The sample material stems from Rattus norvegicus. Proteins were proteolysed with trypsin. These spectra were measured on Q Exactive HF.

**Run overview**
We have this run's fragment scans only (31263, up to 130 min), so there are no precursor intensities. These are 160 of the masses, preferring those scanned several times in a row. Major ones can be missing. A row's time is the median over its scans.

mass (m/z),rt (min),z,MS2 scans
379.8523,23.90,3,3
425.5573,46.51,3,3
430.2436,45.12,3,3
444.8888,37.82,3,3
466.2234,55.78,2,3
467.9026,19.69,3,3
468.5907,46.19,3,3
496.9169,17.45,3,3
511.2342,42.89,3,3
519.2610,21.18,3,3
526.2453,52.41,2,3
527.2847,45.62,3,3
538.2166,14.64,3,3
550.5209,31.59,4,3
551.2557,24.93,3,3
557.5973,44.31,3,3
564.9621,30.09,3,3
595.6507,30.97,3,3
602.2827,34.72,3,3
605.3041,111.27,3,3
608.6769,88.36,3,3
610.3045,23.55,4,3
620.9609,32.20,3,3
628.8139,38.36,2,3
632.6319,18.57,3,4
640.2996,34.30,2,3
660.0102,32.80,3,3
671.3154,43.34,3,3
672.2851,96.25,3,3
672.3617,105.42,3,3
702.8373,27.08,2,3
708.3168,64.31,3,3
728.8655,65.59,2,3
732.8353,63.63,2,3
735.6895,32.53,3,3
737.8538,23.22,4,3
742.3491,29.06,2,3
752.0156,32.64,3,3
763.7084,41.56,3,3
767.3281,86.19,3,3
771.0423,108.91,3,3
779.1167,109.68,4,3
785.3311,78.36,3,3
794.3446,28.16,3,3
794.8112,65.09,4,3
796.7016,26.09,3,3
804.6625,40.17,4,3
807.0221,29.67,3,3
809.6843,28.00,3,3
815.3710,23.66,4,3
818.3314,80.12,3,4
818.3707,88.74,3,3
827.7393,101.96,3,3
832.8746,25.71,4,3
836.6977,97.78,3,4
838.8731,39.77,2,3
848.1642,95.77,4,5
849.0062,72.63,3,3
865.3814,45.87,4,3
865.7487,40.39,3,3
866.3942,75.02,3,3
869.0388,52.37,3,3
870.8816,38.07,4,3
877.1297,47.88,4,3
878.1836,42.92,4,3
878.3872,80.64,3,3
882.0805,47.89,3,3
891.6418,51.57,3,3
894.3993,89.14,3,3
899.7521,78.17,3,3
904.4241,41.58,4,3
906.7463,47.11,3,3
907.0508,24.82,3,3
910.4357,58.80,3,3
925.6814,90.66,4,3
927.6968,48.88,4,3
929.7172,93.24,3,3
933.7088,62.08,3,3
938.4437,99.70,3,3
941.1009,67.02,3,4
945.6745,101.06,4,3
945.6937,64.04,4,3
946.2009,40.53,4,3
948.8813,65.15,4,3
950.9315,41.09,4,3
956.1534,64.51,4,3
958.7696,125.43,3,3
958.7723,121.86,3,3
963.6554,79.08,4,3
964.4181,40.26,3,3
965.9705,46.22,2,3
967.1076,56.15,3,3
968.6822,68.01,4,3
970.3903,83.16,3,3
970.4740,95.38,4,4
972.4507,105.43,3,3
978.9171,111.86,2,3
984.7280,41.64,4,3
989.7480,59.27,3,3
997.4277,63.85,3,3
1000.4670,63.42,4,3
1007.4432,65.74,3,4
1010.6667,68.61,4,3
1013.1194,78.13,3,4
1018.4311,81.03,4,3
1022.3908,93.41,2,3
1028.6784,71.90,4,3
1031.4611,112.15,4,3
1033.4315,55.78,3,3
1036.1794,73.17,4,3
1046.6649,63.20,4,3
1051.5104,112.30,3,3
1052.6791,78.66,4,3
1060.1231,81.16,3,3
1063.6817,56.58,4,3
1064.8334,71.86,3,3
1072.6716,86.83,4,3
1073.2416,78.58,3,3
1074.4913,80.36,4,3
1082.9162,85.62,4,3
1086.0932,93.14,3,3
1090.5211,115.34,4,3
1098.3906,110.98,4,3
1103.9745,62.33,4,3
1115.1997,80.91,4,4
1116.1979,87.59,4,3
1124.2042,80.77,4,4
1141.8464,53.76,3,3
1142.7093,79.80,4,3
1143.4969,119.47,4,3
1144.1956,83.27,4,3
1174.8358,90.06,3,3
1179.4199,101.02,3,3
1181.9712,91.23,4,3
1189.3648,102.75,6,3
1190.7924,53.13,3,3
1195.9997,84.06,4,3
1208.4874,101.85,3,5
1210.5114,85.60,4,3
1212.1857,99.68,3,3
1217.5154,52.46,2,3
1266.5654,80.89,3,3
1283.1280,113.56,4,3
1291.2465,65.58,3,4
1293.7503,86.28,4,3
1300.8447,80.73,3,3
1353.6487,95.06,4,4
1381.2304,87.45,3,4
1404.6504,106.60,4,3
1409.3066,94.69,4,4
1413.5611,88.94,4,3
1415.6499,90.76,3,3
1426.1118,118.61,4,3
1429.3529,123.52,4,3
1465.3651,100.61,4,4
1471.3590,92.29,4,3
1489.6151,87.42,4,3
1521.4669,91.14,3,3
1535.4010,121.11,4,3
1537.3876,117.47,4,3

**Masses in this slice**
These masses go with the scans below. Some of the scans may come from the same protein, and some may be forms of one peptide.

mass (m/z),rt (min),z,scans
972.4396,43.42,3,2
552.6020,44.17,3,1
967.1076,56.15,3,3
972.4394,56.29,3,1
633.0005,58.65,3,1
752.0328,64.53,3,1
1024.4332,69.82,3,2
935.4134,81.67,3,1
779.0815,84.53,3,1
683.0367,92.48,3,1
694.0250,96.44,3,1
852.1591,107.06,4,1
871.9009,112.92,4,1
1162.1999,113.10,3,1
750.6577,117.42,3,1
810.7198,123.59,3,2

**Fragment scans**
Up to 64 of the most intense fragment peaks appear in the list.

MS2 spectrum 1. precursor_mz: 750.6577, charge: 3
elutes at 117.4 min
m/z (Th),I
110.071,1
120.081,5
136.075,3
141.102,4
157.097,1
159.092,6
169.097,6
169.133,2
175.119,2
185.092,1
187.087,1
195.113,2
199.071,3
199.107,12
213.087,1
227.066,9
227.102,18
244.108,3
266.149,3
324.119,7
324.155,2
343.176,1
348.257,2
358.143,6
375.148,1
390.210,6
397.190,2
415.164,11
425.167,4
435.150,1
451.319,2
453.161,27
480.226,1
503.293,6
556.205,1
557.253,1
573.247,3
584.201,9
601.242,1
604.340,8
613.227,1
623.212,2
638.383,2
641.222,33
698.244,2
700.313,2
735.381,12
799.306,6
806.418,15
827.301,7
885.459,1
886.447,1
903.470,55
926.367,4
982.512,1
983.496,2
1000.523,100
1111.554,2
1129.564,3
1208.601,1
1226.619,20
Best match: (ac)-S(ph)DPEMGWVPEPPAMTLGASR (prob. 99%)
From: Copine-6 (Cpne6, A6KH05)
Marked peaks: [(1000.523, "y10"), (903.470, "y9"), (641.222, "b6-98"), (453.161, "b4-98"), (1226.619, "y12"), (227.102, "PE internal"), (806.418, "y8"), (735.381, "y7"), (199.107, "PE-28 internal"), (415.164, "PEMG internal"), (227.066, "b2-98"), (584.201, "b5-98"), (604.340, "y6"), (324.119, "b3-98"), (827.301, "b7-98"), (159.092, "immonium W"), (390.210, "y4"), (169.097, "PA internal"), (358.143, "PEM internal"), (503.293, "y5"), (141.102, "PA-28 internal"), (926.367, "b8-98"), (244.108, "GW internal"), (266.149, "PPA internal"), (1129.564, "y11"), (983.496, "y10-17"), (700.313, "PEMGWV internal"), (175.119, "y1"), (324.155, "PEP internal"), (195.113, "PP internal"), (1111.554, "y11-18"), (397.190, "PPAM internal"), (601.242, "PEMGW internal"), (375.148, "MGW internal"), (1208.601, "y12-18"), (886.447, "y9-17"), (885.459, "y9-18"), (213.087, "DP internal"), (343.176, "GWV internal"), (982.512, "y10-18"), (185.092, "DP-28 internal")]

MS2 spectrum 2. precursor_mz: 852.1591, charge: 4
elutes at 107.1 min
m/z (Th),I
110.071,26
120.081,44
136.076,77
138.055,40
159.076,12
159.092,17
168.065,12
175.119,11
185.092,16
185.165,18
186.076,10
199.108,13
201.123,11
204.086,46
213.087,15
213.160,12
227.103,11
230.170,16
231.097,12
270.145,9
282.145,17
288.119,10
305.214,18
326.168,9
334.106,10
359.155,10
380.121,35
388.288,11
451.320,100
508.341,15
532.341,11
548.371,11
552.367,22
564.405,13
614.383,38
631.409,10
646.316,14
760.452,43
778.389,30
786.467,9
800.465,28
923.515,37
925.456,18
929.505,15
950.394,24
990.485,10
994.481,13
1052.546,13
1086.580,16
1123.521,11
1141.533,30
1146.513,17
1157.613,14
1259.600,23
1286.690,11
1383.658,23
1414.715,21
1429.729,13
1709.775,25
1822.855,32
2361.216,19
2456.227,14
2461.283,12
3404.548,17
Best match: (tmtpro)-QVVEYYASQGISPGAPRPSTPAVTPS(ph)PS(ph)P as its M+1 isotope (prob. 25%); alternatively (tmtpro)-QVVEYYASQGISPGAPRPSTPAVT(ph)PSPS(ph)P as its M+1 isotope (prob. 20%); alternatively (tmtpro)-QVVEYYASQGIS(ph)PGAPRPSTPAVTPSPS(ph)P as its M+1 isotope (prob. 20%); alternatively (tmtpro)-QVVEYYASQGISPGAPRPST(ph)PAVTPSPS(ph)P as its M+1 isotope (prob. 15%)
Too few site-determining ions to place the modification firmly.
From: Copine-6 (Cpne6, A6KH05), if the peptide is right
Marked peaks (top candidate): [(136.076, "immonium Y"), (760.452, "b4"), (614.383, "b3-17"), (923.515, "b5"), (380.121, "y3"), (305.214, "tag ion"), (282.145, "y3-98"), (1086.580, "b6"), (185.092, "y2-98"), (1157.613, "b7"), (1429.729, "b10"), (532.341, "b2"), (631.409, "b3"), (270.145, "TPA internal")]

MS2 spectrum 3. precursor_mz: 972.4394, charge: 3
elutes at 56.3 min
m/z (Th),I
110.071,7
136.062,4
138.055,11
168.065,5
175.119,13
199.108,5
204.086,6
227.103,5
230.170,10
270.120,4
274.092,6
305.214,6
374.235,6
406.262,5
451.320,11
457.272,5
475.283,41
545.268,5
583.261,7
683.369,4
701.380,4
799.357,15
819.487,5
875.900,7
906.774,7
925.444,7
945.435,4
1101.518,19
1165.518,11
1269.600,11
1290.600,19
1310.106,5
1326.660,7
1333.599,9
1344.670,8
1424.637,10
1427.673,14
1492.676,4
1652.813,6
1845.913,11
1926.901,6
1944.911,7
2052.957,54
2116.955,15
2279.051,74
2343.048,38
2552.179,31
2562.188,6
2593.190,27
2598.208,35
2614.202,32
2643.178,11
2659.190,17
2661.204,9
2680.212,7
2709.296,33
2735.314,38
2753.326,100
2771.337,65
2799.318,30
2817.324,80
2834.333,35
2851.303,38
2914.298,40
Best match: (tmtpro)-TS(ph)PEPQREDASPAPGTTAEEAM(ox)SR (prob. 90%)
From: Large proline-rich protein BAG6 (Bag6, Q6MG49)
Marked peaks: [(2279.051, "y22-64"), (2052.957, "y20-64"), (475.283, "b2-98"), (2343.048, "y22"), (1101.518, "y11-64"), (2116.955, "y20"), (799.357, "b4"), (1427.673, "y15-64"), (175.119, "y1"), (1165.518, "y11"), (1269.600, "y13-64"), (1424.637, "b9"), (1333.599, "y13"), (875.900, "b13(2+)"), (1326.660, "b9-98"), (583.261, "y11(2+)"), (1652.813, "b13-98"), (305.214, "tag ion"), (406.262, "b1"), (545.268, "a2"), (701.380, "b4-98")]

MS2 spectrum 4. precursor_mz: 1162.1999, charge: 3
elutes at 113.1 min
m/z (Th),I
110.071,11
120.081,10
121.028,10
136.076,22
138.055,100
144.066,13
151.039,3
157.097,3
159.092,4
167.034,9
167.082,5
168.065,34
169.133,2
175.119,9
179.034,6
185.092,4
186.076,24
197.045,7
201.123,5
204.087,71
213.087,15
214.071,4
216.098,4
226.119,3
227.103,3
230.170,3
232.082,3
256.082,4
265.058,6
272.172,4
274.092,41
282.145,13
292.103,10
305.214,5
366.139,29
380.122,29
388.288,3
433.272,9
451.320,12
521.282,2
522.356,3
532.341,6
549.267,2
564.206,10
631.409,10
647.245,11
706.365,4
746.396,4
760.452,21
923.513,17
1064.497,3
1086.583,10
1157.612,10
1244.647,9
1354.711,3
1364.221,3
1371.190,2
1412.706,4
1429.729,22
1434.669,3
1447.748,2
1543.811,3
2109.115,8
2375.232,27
Best match: (tmtpro)-QVVEYYASQGIS(ph)PGAPRPSTPAVT(ph)PSPS(ph)P (prob. 50%); alternatively (tmtpro)-QVVEYYASQGISPGAPRPST(ph)PAVT(ph)PSPS(ph)P (prob. 15%); alternatively (tmtpro)-QVVEYYASQGIS(ph)PGAPRPSTPAVTPS(ph)PS(ph)P (prob. 10%); alternatively (tmtpro)-QVVEYYASQGISPGAPRPS(ph)TPAVT(ph)PSPS(ph)P (prob. 5%)
Too few site-determining ions to place the modification firmly.
From: Copine-6 (Cpne6, A6KH05), if the peptide is right
Marked peaks (top candidate): [(380.122, "y3"), (2375.232, "b20-98"), (1429.729, "b10"), (136.076, "immonium Y"), (760.452, "b4"), (923.513, "b5"), (282.145, "y3-98"), (647.245, "y6-98"), (1086.583, "b6"), (1157.612, "b7"), (631.409, "b3"), (564.206, "y5"), (433.272, "b1"), (1244.647, "b8"), (532.341, "b2"), (265.058, "y2-18"), (305.214, "tag ion"), (185.092, "y2-98"), (1412.706, "b10-17"), (226.119, "PGA internal")]

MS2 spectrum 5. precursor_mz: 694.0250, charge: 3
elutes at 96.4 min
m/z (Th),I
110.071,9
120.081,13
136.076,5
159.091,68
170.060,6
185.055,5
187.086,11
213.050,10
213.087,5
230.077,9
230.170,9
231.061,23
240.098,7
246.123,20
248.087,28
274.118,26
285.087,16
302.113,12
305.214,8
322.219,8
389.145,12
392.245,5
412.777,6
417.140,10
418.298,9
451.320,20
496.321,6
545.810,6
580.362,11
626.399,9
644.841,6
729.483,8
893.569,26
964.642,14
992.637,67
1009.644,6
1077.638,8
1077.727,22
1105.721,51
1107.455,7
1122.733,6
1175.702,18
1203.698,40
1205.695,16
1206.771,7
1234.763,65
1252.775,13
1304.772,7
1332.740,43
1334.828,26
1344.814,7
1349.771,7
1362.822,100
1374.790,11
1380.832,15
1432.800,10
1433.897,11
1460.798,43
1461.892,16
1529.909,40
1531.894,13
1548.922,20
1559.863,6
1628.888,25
Best match: (tmtpro)-SK(tmtpro)S(ph)VIEQVSWDN (prob. 99%)
From: Myosin phosphatase Rho-interacting protein (Mprip, Q9ERE6)
Marked peaks: [(1362.822, "b7-98"), (159.091, "immonium W"), (992.637, "b4-98"), (1234.763, "b6-98"), (1105.721, "b5-98"), (1460.798, "b7"), (1332.740, "b6"), (1203.698, "b5"), (248.087, "y2"), (893.569, "b3-98"), (274.118, "SW internal"), (1628.888, "b9-18"), (231.061, "y2-17"), (246.123, "SW-28 internal"), (1548.922, "b9-98"), (1175.702, "a5"), (1461.892, "b8-98"), (302.113, "WD internal"), (389.145, "SWD internal"), (417.140, "y3-17"), (1432.800, "a7"), (230.077, "y2-18"), (305.214, "tag ion"), (545.810, "b4(2+)"), (412.777, "b2(2+)"), (1559.863, "b8"), (392.245, "b1")]

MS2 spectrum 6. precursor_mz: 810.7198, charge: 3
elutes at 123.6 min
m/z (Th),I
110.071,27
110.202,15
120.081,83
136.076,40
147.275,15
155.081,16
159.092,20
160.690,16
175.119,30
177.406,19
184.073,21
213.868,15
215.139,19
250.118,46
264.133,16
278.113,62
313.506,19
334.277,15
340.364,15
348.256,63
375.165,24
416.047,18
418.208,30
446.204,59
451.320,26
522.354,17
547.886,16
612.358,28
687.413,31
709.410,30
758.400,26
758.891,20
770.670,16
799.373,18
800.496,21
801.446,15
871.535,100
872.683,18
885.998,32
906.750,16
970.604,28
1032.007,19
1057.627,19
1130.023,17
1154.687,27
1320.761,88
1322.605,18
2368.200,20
Best match: (ac)-SS(ph)PPAPGAAGPPS(ph)PSVALTNLALR (prob. 65%); alternatively (ac)-S(ph)SPPAPGAAGPPS(ph)PSVALTNLALR (prob. 25%)
Too few site-determining ions to place the modification firmly.
From: Serine and arginine rich splicing factor 11 (Srsf11, A0ABK0LAC0)
Marked peaks (top candidate): [(871.535, "y8"), (1320.761, "y13-98"), (885.998, "y19-98(2+)"), (687.413, "y6"), (175.119, "y1"), (709.410, "y14-98(2+)"), (970.604, "y9"), (612.358, "y12-98(2+)"), (1154.687, "y11"), (758.400, "y14(2+)"), (800.496, "y7"), (1057.627, "y10")]

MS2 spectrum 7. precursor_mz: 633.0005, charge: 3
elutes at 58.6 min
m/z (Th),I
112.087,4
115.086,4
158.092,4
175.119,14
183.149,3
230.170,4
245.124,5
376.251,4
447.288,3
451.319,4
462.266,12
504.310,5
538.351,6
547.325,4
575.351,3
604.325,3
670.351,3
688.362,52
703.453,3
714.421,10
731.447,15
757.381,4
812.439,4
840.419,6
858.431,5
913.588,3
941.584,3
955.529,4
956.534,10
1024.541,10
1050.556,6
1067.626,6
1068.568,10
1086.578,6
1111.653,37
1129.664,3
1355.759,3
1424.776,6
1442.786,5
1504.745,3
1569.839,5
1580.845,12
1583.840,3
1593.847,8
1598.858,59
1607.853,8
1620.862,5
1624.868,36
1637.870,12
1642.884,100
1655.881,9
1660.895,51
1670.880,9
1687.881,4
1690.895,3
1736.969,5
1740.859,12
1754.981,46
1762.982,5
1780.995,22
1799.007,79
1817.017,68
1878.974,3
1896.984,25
Best match: (tmtpro)-AAGARPLTS(ph)PESLSR (prob. 95%)
From: Large proline-rich protein BAG6 (Bag6, Q6MG49)
Marked peaks: [(688.362, "y6"), (1111.653, "b9-98"), (1896.984, "prec"), (731.447, "b5"), (175.119, "y1"), (462.266, "y4"), (1068.568, "y10-98"), (714.421, "b5-17"), (1424.776, "b12-98"), (858.431, "y8-98"), (245.124, "y2-17"), (504.310, "b3"), (757.381, "y7-98"), (376.251, "b1"), (158.092, "y1-17"), (112.087, "immonium R-17"), (670.351, "y6-18"), (575.351, "b4"), (1504.745, "b12-18"), (447.288, "b2"), (913.588, "a7"), (703.453, "a5"), (941.584, "b7")]

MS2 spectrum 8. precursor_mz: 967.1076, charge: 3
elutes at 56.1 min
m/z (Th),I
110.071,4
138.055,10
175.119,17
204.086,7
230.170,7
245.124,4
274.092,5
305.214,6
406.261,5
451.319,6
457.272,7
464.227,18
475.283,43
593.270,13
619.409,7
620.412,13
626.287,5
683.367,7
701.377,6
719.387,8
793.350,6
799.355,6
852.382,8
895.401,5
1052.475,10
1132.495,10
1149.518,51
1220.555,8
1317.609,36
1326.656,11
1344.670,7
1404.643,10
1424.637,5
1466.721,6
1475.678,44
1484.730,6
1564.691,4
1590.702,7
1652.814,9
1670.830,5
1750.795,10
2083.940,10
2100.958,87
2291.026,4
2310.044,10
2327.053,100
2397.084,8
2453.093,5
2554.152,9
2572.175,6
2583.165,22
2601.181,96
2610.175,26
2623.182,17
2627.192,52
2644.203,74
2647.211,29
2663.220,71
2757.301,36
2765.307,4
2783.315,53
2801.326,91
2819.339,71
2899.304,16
Compared with scan 3, the neutral mass is about 16.00 Da lighter. The peaks in common include scan 3's b1, b4, b9 and y1. Shifted by that mass: that scan's y11 to 1149.518, y13 to 1317.609, y20 to 2100.958, y22 to 2327.053.
Best match: (tmtpro)-TS(ph)PEPQREDASPAPGTTAEEAMSR (prob. 99%)
From: Large proline-rich protein BAG6 (Bag6, Q6MG49)
Marked peaks: [(2327.053, "y22"), (2100.958, "y20"), (1149.518, "y11"), (1475.678, "y15"), (475.283, "b2-98"), (1317.609, "y13"), (464.227, "y4"), (175.119, "y1"), (2899.304, "prec"), (593.270, "y5"), (1326.656, "b9-98"), (1404.643, "y14"), (1132.495, "y11-17"), (1052.475, "y10"), (2083.940, "y20-17"), (2310.044, "y22-17"), (1750.795, "b13"), (1652.814, "b13-98"), (1220.555, "y12"), (1590.702, "y16"), (701.377, "b4-98"), (1484.730, "b11-98"), (793.350, "y7"), (799.355, "b4"), (305.214, "tag ion"), (626.287, "PQRED internal"), (406.261, "b1"), (1424.637, "b9"), (245.124, "y2-17"), (1564.691, "b11-18")]

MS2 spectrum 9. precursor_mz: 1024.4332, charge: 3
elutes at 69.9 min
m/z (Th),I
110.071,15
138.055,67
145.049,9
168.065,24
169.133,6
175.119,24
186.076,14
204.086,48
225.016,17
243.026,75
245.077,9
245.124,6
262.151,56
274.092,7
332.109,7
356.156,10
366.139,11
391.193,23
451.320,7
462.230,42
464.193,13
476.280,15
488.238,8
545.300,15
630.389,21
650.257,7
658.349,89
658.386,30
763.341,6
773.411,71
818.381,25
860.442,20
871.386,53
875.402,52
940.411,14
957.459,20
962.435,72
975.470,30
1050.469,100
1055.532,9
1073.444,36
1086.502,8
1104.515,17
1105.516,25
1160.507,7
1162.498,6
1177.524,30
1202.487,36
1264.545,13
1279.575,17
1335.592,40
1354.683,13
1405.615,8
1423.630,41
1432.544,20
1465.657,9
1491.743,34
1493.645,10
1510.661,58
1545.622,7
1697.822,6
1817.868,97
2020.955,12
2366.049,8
Best match: (tmtpro)-GNS(ph)LDSDEC(cam)SLSSGTQSSGC(cam)PVAESR (prob. 99%)
From: TIAM Rac1 associated GEF 2 (Tiam2, D3ZMS5)
Marked peaks: [(658.349, "y6"), (962.435, "y9"), (773.411, "b5-98"), (262.151, "y2"), (871.386, "b5"), (875.402, "y8"), (462.230, "y4"), (1335.592, "y13"), (1202.487, "b8"), (1073.444, "b7"), (658.386, "b4-98"), (1177.524, "y11"), (975.470, "b7-98"), (818.381, "y7"), (175.119, "y1"), (391.193, "y3"), (860.442, "b6-98"), (1104.515, "b8-98"), (476.280, "b2"), (545.300, "b3-98"), (940.411, "b6-18"), (1264.545, "b9-98"), (245.077, "DE internal"), (1160.507, "y11-17"), (332.109, "SDE internal"), (245.124, "y2-17")]

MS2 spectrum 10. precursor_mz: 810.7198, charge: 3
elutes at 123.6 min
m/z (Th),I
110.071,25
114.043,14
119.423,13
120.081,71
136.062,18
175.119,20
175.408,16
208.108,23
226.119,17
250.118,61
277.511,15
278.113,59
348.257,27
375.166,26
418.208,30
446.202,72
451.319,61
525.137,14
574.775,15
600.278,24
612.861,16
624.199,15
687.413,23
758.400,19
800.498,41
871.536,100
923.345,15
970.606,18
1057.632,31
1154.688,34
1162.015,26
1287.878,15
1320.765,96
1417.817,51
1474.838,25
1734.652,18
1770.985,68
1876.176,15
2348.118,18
Best match: (ac)-SS(ph)PPAPGAAGPPS(ph)PSVALTNLALR (prob. 65%); alternatively (ac)-S(ph)SPPAPGAAGPPS(ph)PSVALTNLALR (prob. 25%)
Too few site-determining ions to place the modification firmly.
From: Serine and arginine rich splicing factor 11 (Srsf11, A0ABK0LAC0)
Marked peaks (top candidate): [(871.536, "y8"), (1320.765, "y13-98"), (1770.985, "y19-98"), (1417.817, "y14-98"), (800.498, "y7"), (1154.688, "y11"), (1057.632, "y10"), (1474.838, "y15-98"), (687.413, "y6"), (175.119, "y1"), (758.400, "y14(2+)"), (970.606, "y9"), (226.119, "APG internal")]

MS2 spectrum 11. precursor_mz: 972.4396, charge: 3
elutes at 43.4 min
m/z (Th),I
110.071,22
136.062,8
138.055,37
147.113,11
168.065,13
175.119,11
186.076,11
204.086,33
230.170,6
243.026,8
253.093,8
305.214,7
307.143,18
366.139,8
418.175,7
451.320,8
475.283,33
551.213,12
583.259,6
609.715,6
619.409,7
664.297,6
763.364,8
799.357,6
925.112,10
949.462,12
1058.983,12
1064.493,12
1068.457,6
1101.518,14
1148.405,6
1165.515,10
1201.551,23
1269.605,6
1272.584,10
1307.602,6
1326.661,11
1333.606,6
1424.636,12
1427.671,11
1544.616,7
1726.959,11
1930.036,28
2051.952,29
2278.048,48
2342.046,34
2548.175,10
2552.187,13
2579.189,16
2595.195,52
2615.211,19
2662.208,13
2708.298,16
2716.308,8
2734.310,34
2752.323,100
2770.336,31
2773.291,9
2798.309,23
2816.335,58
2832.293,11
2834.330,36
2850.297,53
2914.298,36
Same precursor as scan 3, but 13 min earlier. Recurring here: that scan's b4, b9, y1, y11, y11(2+) and y13.
Best match: (tmtpro)-TS(ph)PEPQREDASPAPGTTAEEAM(ox)SR (prob. 85%); alternatively (tmtpro)-T(ph)SPEPQREDASPAPGTTAEEAM(ox)SR (prob. 5%)
Too few site-determining ions to place the modification firmly.
From: Large proline-rich protein BAG6 (Bag6, Q6MG49)
Marked peaks (top candidate): [(475.283, "b2-98"), (1101.518, "y11-64"), (1424.636, "b9"), (1058.983, "y20(2+)"), (175.119, "y1"), (1326.661, "b9-98"), (1427.671, "y15-64"), (1165.515, "y11"), (305.214, "tag ion"), (1068.457, "y10"), (583.259, "y11(2+)"), (799.357, "b4"), (1333.606, "y13"), (1269.605, "y13-64")]

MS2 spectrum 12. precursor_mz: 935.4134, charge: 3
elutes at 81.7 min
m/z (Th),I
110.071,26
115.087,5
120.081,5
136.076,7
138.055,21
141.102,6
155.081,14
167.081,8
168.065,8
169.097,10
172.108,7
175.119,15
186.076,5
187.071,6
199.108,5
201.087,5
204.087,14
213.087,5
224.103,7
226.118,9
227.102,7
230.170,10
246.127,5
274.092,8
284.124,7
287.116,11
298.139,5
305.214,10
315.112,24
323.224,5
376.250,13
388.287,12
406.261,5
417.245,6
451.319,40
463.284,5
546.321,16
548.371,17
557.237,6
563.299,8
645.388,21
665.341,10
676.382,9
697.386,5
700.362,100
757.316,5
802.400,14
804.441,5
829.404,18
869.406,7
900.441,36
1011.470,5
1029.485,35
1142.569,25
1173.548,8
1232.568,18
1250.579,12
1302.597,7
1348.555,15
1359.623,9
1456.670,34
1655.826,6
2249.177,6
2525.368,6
Best match: (tmtpro)-AST(ph)VGSSDSGDPGC(cam)LEAEPGELER (prob. 85%); alternatively (tmtpro)-ASTVGS(ph)SDSGDPGC(cam)LEAEPGELER (prob. 5%)
Too few site-determining ions to place the modification firmly.
From: Myosin phosphatase Rho-interacting protein (Mprip, Q9ERE6)
Marked peaks (top candidate): [(700.362, "y6"), (900.441, "y8"), (1029.485, "y9"), (1456.670, "y13"), (1142.569, "y10"), (315.112, "PGC(cam) internal"), (645.388, "b4-98"), (829.404, "y7"), (546.321, "b3-98"), (1348.555, "b11"), (175.119, "y1"), (155.081, "PG internal"), (376.250, "b1"), (1250.579, "b11-98"), (305.214, "tag ion"), (1359.623, "y12"), (1302.597, "y11"), (869.406, "b6-18"), (227.102, "EP internal"), (284.124, "EPG internal"), (187.071, "GE internal"), (557.237, "PGC(cam)LE internal"), (417.245, "y3"), (463.284, "b2"), (201.087, "EA internal"), (1011.470, "y9-18"), (298.139, "AEP internal"), (213.087, "DP internal"), (199.108, "EP-28 internal")]

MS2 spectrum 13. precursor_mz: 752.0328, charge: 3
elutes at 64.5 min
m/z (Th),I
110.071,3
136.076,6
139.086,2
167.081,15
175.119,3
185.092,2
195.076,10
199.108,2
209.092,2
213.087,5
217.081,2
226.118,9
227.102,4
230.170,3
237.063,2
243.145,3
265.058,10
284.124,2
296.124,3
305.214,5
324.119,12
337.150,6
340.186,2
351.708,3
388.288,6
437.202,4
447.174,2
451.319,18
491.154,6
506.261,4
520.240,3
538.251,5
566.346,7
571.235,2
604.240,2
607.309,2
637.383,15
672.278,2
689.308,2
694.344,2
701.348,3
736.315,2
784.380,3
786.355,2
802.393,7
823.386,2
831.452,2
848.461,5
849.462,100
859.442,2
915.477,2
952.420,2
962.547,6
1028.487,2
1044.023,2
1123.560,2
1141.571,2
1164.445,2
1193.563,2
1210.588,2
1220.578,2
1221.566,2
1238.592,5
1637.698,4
Best match: unknown

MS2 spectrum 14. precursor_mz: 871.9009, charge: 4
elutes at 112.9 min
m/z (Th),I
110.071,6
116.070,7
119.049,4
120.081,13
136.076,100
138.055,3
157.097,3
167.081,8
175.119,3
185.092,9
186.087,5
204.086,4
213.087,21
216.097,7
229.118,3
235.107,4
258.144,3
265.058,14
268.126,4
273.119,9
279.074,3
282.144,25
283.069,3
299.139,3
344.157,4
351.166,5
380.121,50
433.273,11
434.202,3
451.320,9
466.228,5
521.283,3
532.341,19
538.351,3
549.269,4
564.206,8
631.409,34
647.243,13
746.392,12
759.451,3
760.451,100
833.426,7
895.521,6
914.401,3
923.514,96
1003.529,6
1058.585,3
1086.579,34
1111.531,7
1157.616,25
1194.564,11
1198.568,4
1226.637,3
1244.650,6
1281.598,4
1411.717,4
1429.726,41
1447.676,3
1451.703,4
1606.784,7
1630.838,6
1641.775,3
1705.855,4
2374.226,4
Best match: (tmtpro)-QVVEYYASQGIS(ph)PGAPRPSTPAVT(ph)PSPS(ph)P (prob. 60%); alternatively (tmtpro)-QVVEYYASQGISPGAPRPST(ph)PAVT(ph)PSPS(ph)P (prob. 10%); alternatively (tmtpro)-QVVEYYASQGIS(ph)PGAPRPST(ph)PAVTPSPS(ph)P (prob. 10%); alternatively (tmtpro)-QVVEYYASQGISPGAPRPS(ph)TPAVT(ph)PSPS(ph)P (prob. 5%)
Too few site-determining ions to place the modification firmly.
From: Copine-6 (Cpne6, A6KH05)
Marked peaks (top candidate): [(136.076, "immonium Y"), (760.451, "b4"), (923.514, "b5"), (380.121, "y3"), (1429.726, "b10"), (1086.579, "b6"), (631.409, "b3"), (1157.616, "b7"), (282.144, "y3-98"), (532.341, "b2"), (265.058, "y2-18"), (647.243, "y6-98"), (433.273, "b1"), (185.092, "y2-98"), (273.119, "SQG internal"), (564.206, "y5"), (216.097, "SQ internal"), (116.070, "y1"), (895.521, "a5"), (1244.650, "b8"), (186.087, "QG internal"), (466.228, "y5-98"), (1411.717, "b10-18"), (344.157, "ASQG internal"), (235.107, "YA internal"), (279.074, "T(ph)P internal"), (283.069, "y2"), (914.401, "y9-98"), (1058.585, "a6"), (229.118, "VE internal"), (1226.637, "b8-18")]

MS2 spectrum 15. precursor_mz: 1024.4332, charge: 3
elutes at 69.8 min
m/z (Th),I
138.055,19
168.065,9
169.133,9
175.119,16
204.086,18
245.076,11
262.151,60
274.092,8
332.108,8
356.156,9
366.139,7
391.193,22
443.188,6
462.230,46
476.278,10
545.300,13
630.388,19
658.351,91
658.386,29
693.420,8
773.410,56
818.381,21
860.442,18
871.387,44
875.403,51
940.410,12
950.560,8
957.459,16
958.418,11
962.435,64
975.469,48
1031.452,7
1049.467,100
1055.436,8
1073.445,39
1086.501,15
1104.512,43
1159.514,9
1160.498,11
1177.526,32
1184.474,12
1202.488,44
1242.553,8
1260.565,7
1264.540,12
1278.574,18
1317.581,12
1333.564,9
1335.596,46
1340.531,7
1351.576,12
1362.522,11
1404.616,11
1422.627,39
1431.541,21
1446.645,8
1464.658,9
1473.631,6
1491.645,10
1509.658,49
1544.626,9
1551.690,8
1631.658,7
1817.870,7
Same precursor as scan 9 and at about the same time. Recurring here: scan 9's y3, y4, y6, y7, y8, y9, y11 and y13.
Best match: (tmtpro)-GNS(ph)LDSDEC(cam)SLSSGTQSSGC(cam)PVAESR (prob. 99%)
From: TIAM Rac1 associated GEF 2 (Tiam2, D3ZMS5)
Marked peaks: [(1049.467, "y10"), (658.351, "y6"), (962.435, "y9"), (262.151, "y2"), (773.410, "b5-98"), (875.403, "y8"), (1509.658, "y15"), (975.469, "b7-98"), (1335.596, "y13"), (462.230, "y4"), (871.387, "b5"), (1202.488, "b8"), (1104.512, "b8-98"), (1422.627, "y14"), (1073.445, "b7"), (1177.526, "y11"), (658.386, "b4-98"), (391.193, "y3"), (1431.541, "b10-18"), (818.381, "y7"), (1278.574, "y12"), (860.442, "b6-98"), (175.119, "y1"), (545.300, "b3-98"), (1317.581, "y13-18"), (940.410, "b6-18"), (1264.540, "b9-98"), (1351.576, "b10-98"), (1184.474, "b8-18"), (1160.498, "y11-17"), (245.076, "DE internal"), (1362.522, "b9"), (958.418, "b6"), (1404.616, "y14-18"), (476.278, "b2"), (1491.645, "y15-18"), (1544.626, "b11-18"), (1464.658, "b11-98"), (1159.514, "y11-18"), (1055.436, "b7-18"), (1551.690, "b12-98"), (332.108, "SDE internal"), (1031.452, "y10-18"), (1260.565, "y12-18"), (1631.658, "b12-18")]

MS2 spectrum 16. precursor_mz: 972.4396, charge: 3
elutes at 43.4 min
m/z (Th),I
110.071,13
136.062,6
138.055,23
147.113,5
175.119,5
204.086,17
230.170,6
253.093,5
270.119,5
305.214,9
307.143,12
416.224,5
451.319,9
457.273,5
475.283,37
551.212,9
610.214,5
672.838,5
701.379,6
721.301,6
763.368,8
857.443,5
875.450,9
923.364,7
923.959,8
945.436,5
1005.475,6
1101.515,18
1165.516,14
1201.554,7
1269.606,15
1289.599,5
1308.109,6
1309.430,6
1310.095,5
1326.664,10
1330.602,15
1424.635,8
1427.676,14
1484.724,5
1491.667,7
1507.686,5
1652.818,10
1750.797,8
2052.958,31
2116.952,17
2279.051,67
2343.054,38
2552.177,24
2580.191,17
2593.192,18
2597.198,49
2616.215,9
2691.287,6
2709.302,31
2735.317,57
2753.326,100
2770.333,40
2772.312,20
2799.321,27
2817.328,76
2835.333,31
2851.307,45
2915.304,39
Same precursor as scan 11 and at about the same time. Recurring here: that scan's b9, y1 and y11.
Best match: (tmtpro)-TS(ph)PEPQREDASPAPGTTAEEAM(ox)SR (prob. 85%)
From: Large proline-rich protein BAG6 (Bag6, Q6MG49)
Marked peaks: [(2279.051, "y22-64"), (2915.304, "prec"), (2343.054, "y22"), (475.283, "b2-98"), (2052.958, "y20-64"), (1101.515, "y11-64"), (2116.952, "y20"), (1269.606, "y13-64"), (1165.516, "y11"), (1427.676, "y15-64"), (1326.664, "b9-98"), (1652.818, "b13-98"), (305.214, "tag ion"), (1424.635, "b9"), (1750.797, "b13"), (1491.667, "y15"), (701.379, "b4-98"), (1484.724, "b11-98"), (175.119, "y1"), (416.224, "y4-64")]

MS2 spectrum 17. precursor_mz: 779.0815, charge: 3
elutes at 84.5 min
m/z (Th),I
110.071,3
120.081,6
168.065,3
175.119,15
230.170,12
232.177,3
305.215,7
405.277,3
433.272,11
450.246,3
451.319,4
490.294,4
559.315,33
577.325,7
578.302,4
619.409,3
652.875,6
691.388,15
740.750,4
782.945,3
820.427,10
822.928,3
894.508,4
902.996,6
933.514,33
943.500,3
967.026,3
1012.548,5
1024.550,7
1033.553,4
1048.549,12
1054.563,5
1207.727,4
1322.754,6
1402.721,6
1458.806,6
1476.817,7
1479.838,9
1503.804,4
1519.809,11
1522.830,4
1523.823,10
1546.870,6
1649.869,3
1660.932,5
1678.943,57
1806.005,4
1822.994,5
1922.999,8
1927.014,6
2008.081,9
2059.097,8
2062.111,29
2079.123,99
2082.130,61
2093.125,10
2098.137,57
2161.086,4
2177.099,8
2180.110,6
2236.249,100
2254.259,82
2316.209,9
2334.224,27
Best match: (tmtpro)-QGS(ph)PTK(tmtpro)DIELQFQR (prob. 75%); alternatively (tmtpro)-QGSPT(ph)K(tmtpro)DIELQFQR (prob. 25%)
Too few site-determining ions to place the modification firmly.
From: TIAM Rac1 associated GEF 2 (Tiam2, D3ZMS5)
Marked peaks (top candidate): [(1678.943, "y11"), (933.514, "y7"), (559.315, "b3-98"), (175.119, "y1"), (691.388, "y5"), (1048.549, "y8"), (433.272, "b1"), (820.427, "y6"), (305.215, "tag ion"), (902.996, "y13-98(2+)"), (1546.870, "b9-98"), (120.081, "immonium F"), (652.875, "b7-98(2+)"), (1402.721, "b7"), (1660.932, "y11-18"), (490.294, "b2"), (894.508, "b11-98(2+)"), (578.302, "y4"), (822.928, "b9(2+)"), (943.500, "b11(2+)"), (450.246, "y3"), (405.277, "a1")]

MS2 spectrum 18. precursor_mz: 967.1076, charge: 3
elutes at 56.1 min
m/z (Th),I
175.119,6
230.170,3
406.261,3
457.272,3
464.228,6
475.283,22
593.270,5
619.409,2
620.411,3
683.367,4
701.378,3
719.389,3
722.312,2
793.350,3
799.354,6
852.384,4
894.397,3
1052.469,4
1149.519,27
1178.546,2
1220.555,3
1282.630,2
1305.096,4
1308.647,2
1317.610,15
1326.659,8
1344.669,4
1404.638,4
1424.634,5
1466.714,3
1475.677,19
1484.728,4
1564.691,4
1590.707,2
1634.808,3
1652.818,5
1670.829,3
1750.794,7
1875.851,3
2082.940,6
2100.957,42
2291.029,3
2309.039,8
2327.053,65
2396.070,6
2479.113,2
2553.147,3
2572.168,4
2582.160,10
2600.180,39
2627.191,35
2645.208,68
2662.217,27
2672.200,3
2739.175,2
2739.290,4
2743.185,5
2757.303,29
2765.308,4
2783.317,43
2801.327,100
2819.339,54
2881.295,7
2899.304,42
Same precursor as scan 8 and at about the same time. The peaks in common include that scan's y11, y12, y13, y14, y15, y16, y20 and y22.
Best match: (tmtpro)-TS(ph)PEPQREDASPAPGTTAEEAMSR (prob. 99%)
From: Large proline-rich protein BAG6 (Bag6, Q6MG49)
Marked peaks: [(2327.053, "y22"), (2100.957, "y20"), (2899.304, "prec"), (1149.519, "y11"), (475.283, "b2-98"), (1475.677, "y15"), (1317.610, "y13"), (1326.659, "b9-98"), (2309.039, "y22-18"), (1750.794, "b13"), (2396.070, "y23-98"), (175.119, "y1"), (464.228, "y4"), (799.354, "b4"), (2082.940, "y20-18"), (1652.818, "b13-98"), (593.270, "y5"), (1424.634, "b9"), (1404.638, "y14"), (1484.728, "b11-98"), (1052.469, "y10"), (1564.691, "b11-18"), (406.261, "b1"), (1220.555, "y12"), (701.378, "b4-98"), (894.397, "y8"), (793.350, "y7"), (1875.851, "y18"), (1590.707, "y16"), (722.312, "y6")]

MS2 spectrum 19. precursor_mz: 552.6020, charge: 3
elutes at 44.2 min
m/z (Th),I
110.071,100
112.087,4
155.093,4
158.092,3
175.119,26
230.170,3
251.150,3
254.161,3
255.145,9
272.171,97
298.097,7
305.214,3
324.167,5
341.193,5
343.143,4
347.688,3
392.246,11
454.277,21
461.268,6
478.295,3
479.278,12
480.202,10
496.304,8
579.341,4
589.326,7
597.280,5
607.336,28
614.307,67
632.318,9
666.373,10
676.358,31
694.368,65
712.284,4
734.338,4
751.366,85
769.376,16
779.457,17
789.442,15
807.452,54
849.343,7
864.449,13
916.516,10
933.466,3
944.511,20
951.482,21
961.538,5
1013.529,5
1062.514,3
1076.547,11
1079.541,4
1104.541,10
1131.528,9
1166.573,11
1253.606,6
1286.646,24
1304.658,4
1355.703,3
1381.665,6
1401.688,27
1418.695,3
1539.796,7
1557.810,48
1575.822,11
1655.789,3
Best match: (tmtpro)-SSQSLHC(cam)LS(ph)PR (prob. 99%)
From: Copine-6 (Cpne6, A6KH05)
Marked peaks: [(110.071, "immonium H"), (272.171, "y2"), (751.366, "y6-98"), (614.307, "y5-98"), (694.368, "b4"), (807.452, "b5"), (676.358, "b4-18"), (607.336, "b3"), (175.119, "y1"), (1286.646, "b9-98"), (454.277, "y4-98"), (951.482, "y8-98"), (944.511, "b6"), (779.457, "a5"), (789.442, "b5-18"), (864.449, "y7-98"), (479.278, "b2"), (1166.573, "y10-98"), (392.246, "b1"), (1076.547, "a7"), (1104.541, "b7"), (916.516, "a6"), (666.373, "a4"), (255.145, "y2-17"), (589.326, "b3-18"), (849.343, "y6"), (298.097, "HC(cam) internal"), (461.268, "b2-18"), (341.193, "y3-98"), (1079.541, "y9-98"), (579.341, "a3"), (712.284, "y5"), (112.087, "immonium R-17"), (251.150, "LH internal"), (158.092, "y1-17"), (254.161, "y2-18"), (305.214, "tag ion"), (1655.789, "prec")]

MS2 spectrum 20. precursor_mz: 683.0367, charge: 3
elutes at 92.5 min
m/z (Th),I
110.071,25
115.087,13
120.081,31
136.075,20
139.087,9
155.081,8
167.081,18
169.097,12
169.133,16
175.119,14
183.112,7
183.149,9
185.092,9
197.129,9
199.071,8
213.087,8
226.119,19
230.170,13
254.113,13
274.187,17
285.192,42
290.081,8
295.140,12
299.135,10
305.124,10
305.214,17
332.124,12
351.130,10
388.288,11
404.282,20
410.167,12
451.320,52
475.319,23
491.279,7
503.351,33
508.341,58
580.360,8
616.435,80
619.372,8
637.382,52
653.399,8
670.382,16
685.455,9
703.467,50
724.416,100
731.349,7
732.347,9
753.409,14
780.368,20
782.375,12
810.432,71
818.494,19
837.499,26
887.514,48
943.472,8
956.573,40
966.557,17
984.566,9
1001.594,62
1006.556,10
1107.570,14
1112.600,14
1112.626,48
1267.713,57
Best match: (tmtpro)-VVLSDS(ph)PQLSEGK(tmtpro) (prob. 99%)
From: HAUS augmin like complex subunit 6 (Haus6, A0A0G2K4Y6)
Marked peaks: [(724.416, "y4"), (616.435, "b3"), (508.341, "y2"), (451.320, "y1"), (637.382, "y3"), (703.467, "b4"), (1112.626, "b8-98"), (887.514, "b6-98"), (503.351, "b2"), (837.499, "y5"), (404.282, "b1"), (226.119, "PQ internal"), (818.494, "b5"), (305.214, "tag ion"), (685.455, "b4-18"), (984.566, "b7-98"), (619.372, "y3-18")]

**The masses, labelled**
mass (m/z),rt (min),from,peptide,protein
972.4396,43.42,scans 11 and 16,(tmtpro)-TS(ph)PEPQREDASPAPGTTAEEAM(ox)SR,Bag6
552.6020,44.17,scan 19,(tmtpro)-SSQSLHC(cam)LS(ph)PR,Cpne6
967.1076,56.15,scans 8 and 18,(tmtpro)-TS(ph)PEPQREDASPAPGTTAEEAMSR,Bag6
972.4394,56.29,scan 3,(tmtpro)-TS(ph)PEPQREDASPAPGTTAEEAM(ox)SR,Bag6
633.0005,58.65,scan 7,(tmtpro)-AAGARPLTS(ph)PESLSR,Bag6
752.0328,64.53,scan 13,unlabelled,-
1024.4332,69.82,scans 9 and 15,(tmtpro)-GNS(ph)LDSDEC(cam)SLSSGTQSSGC(cam)PVAESR,Tiam2
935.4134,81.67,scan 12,(tmtpro)-AST(ph)VGSSDSGDPGC(cam)LEAEPGELER (site uncertain),Mprip
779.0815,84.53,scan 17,(tmtpro)-QGS(ph)PTK(tmtpro)DIELQFQR (site uncertain),Tiam2
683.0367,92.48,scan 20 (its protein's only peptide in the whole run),(tmtpro)-VVLSDS(ph)PQLSEGK(tmtpro),Haus6 (rests on one peptide)
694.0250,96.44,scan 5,(tmtpro)-SK(tmtpro)S(ph)VIEQVSWDN,Mprip
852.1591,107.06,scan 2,(tmtpro)-QVVEYYASQGISPGAPRPSTPAVTPS(ph)PS(ph)P as its M+1 isotope (only a guess),"Cpne6, if the peptide is right"
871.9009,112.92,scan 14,(tmtpro)-QVVEYYASQGIS(ph)PGAPRPSTPAVT(ph)PSPS(ph)P (site uncertain),Cpne6
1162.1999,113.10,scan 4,(tmtpro)-QVVEYYASQGIS(ph)PGAPRPSTPAVT(ph)PSPS(ph)P (only a guess),"Cpne6, if the peptide is right"
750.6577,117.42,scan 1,(ac)-S(ph)DPEMGWVPEPPAMTLGASR,Cpne6
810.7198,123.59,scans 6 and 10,(ac)-SS(ph)PPAPGAAGPPS(ph)PSVALTNLALR (site uncertain),Srsf11

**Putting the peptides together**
- Scans 1, 14 and 19: 3 peptides of Copine-6 (Cpne6, A6KH05). These scans cover residues 2-21, 322-332 and 529-557 of its 557 residues. Scans 2 and 4 may belong here too.
- Scans 3, 7, 8, 11, 16 and 18: 2 peptides of Large proline-rich protein BAG6 (Bag6, Q6MG49). These scans cover residues 977-1000 and 1087-1101 of its 1146 residues.
- Scans 5 and 12: 2 peptides of Myosin phosphatase Rho-interacting protein (Mprip, Q9ERE6). These scans cover residues 563-586 and 1018-1029 of its 1029 residues.
- Scans 9, 15 and 17: 2 peptides of TIAM Rac1 associated GEF 2 (Tiam2, D3ZMS5). These scans cover residues 1532-1557 and 1600-1613 of its 1714 residues.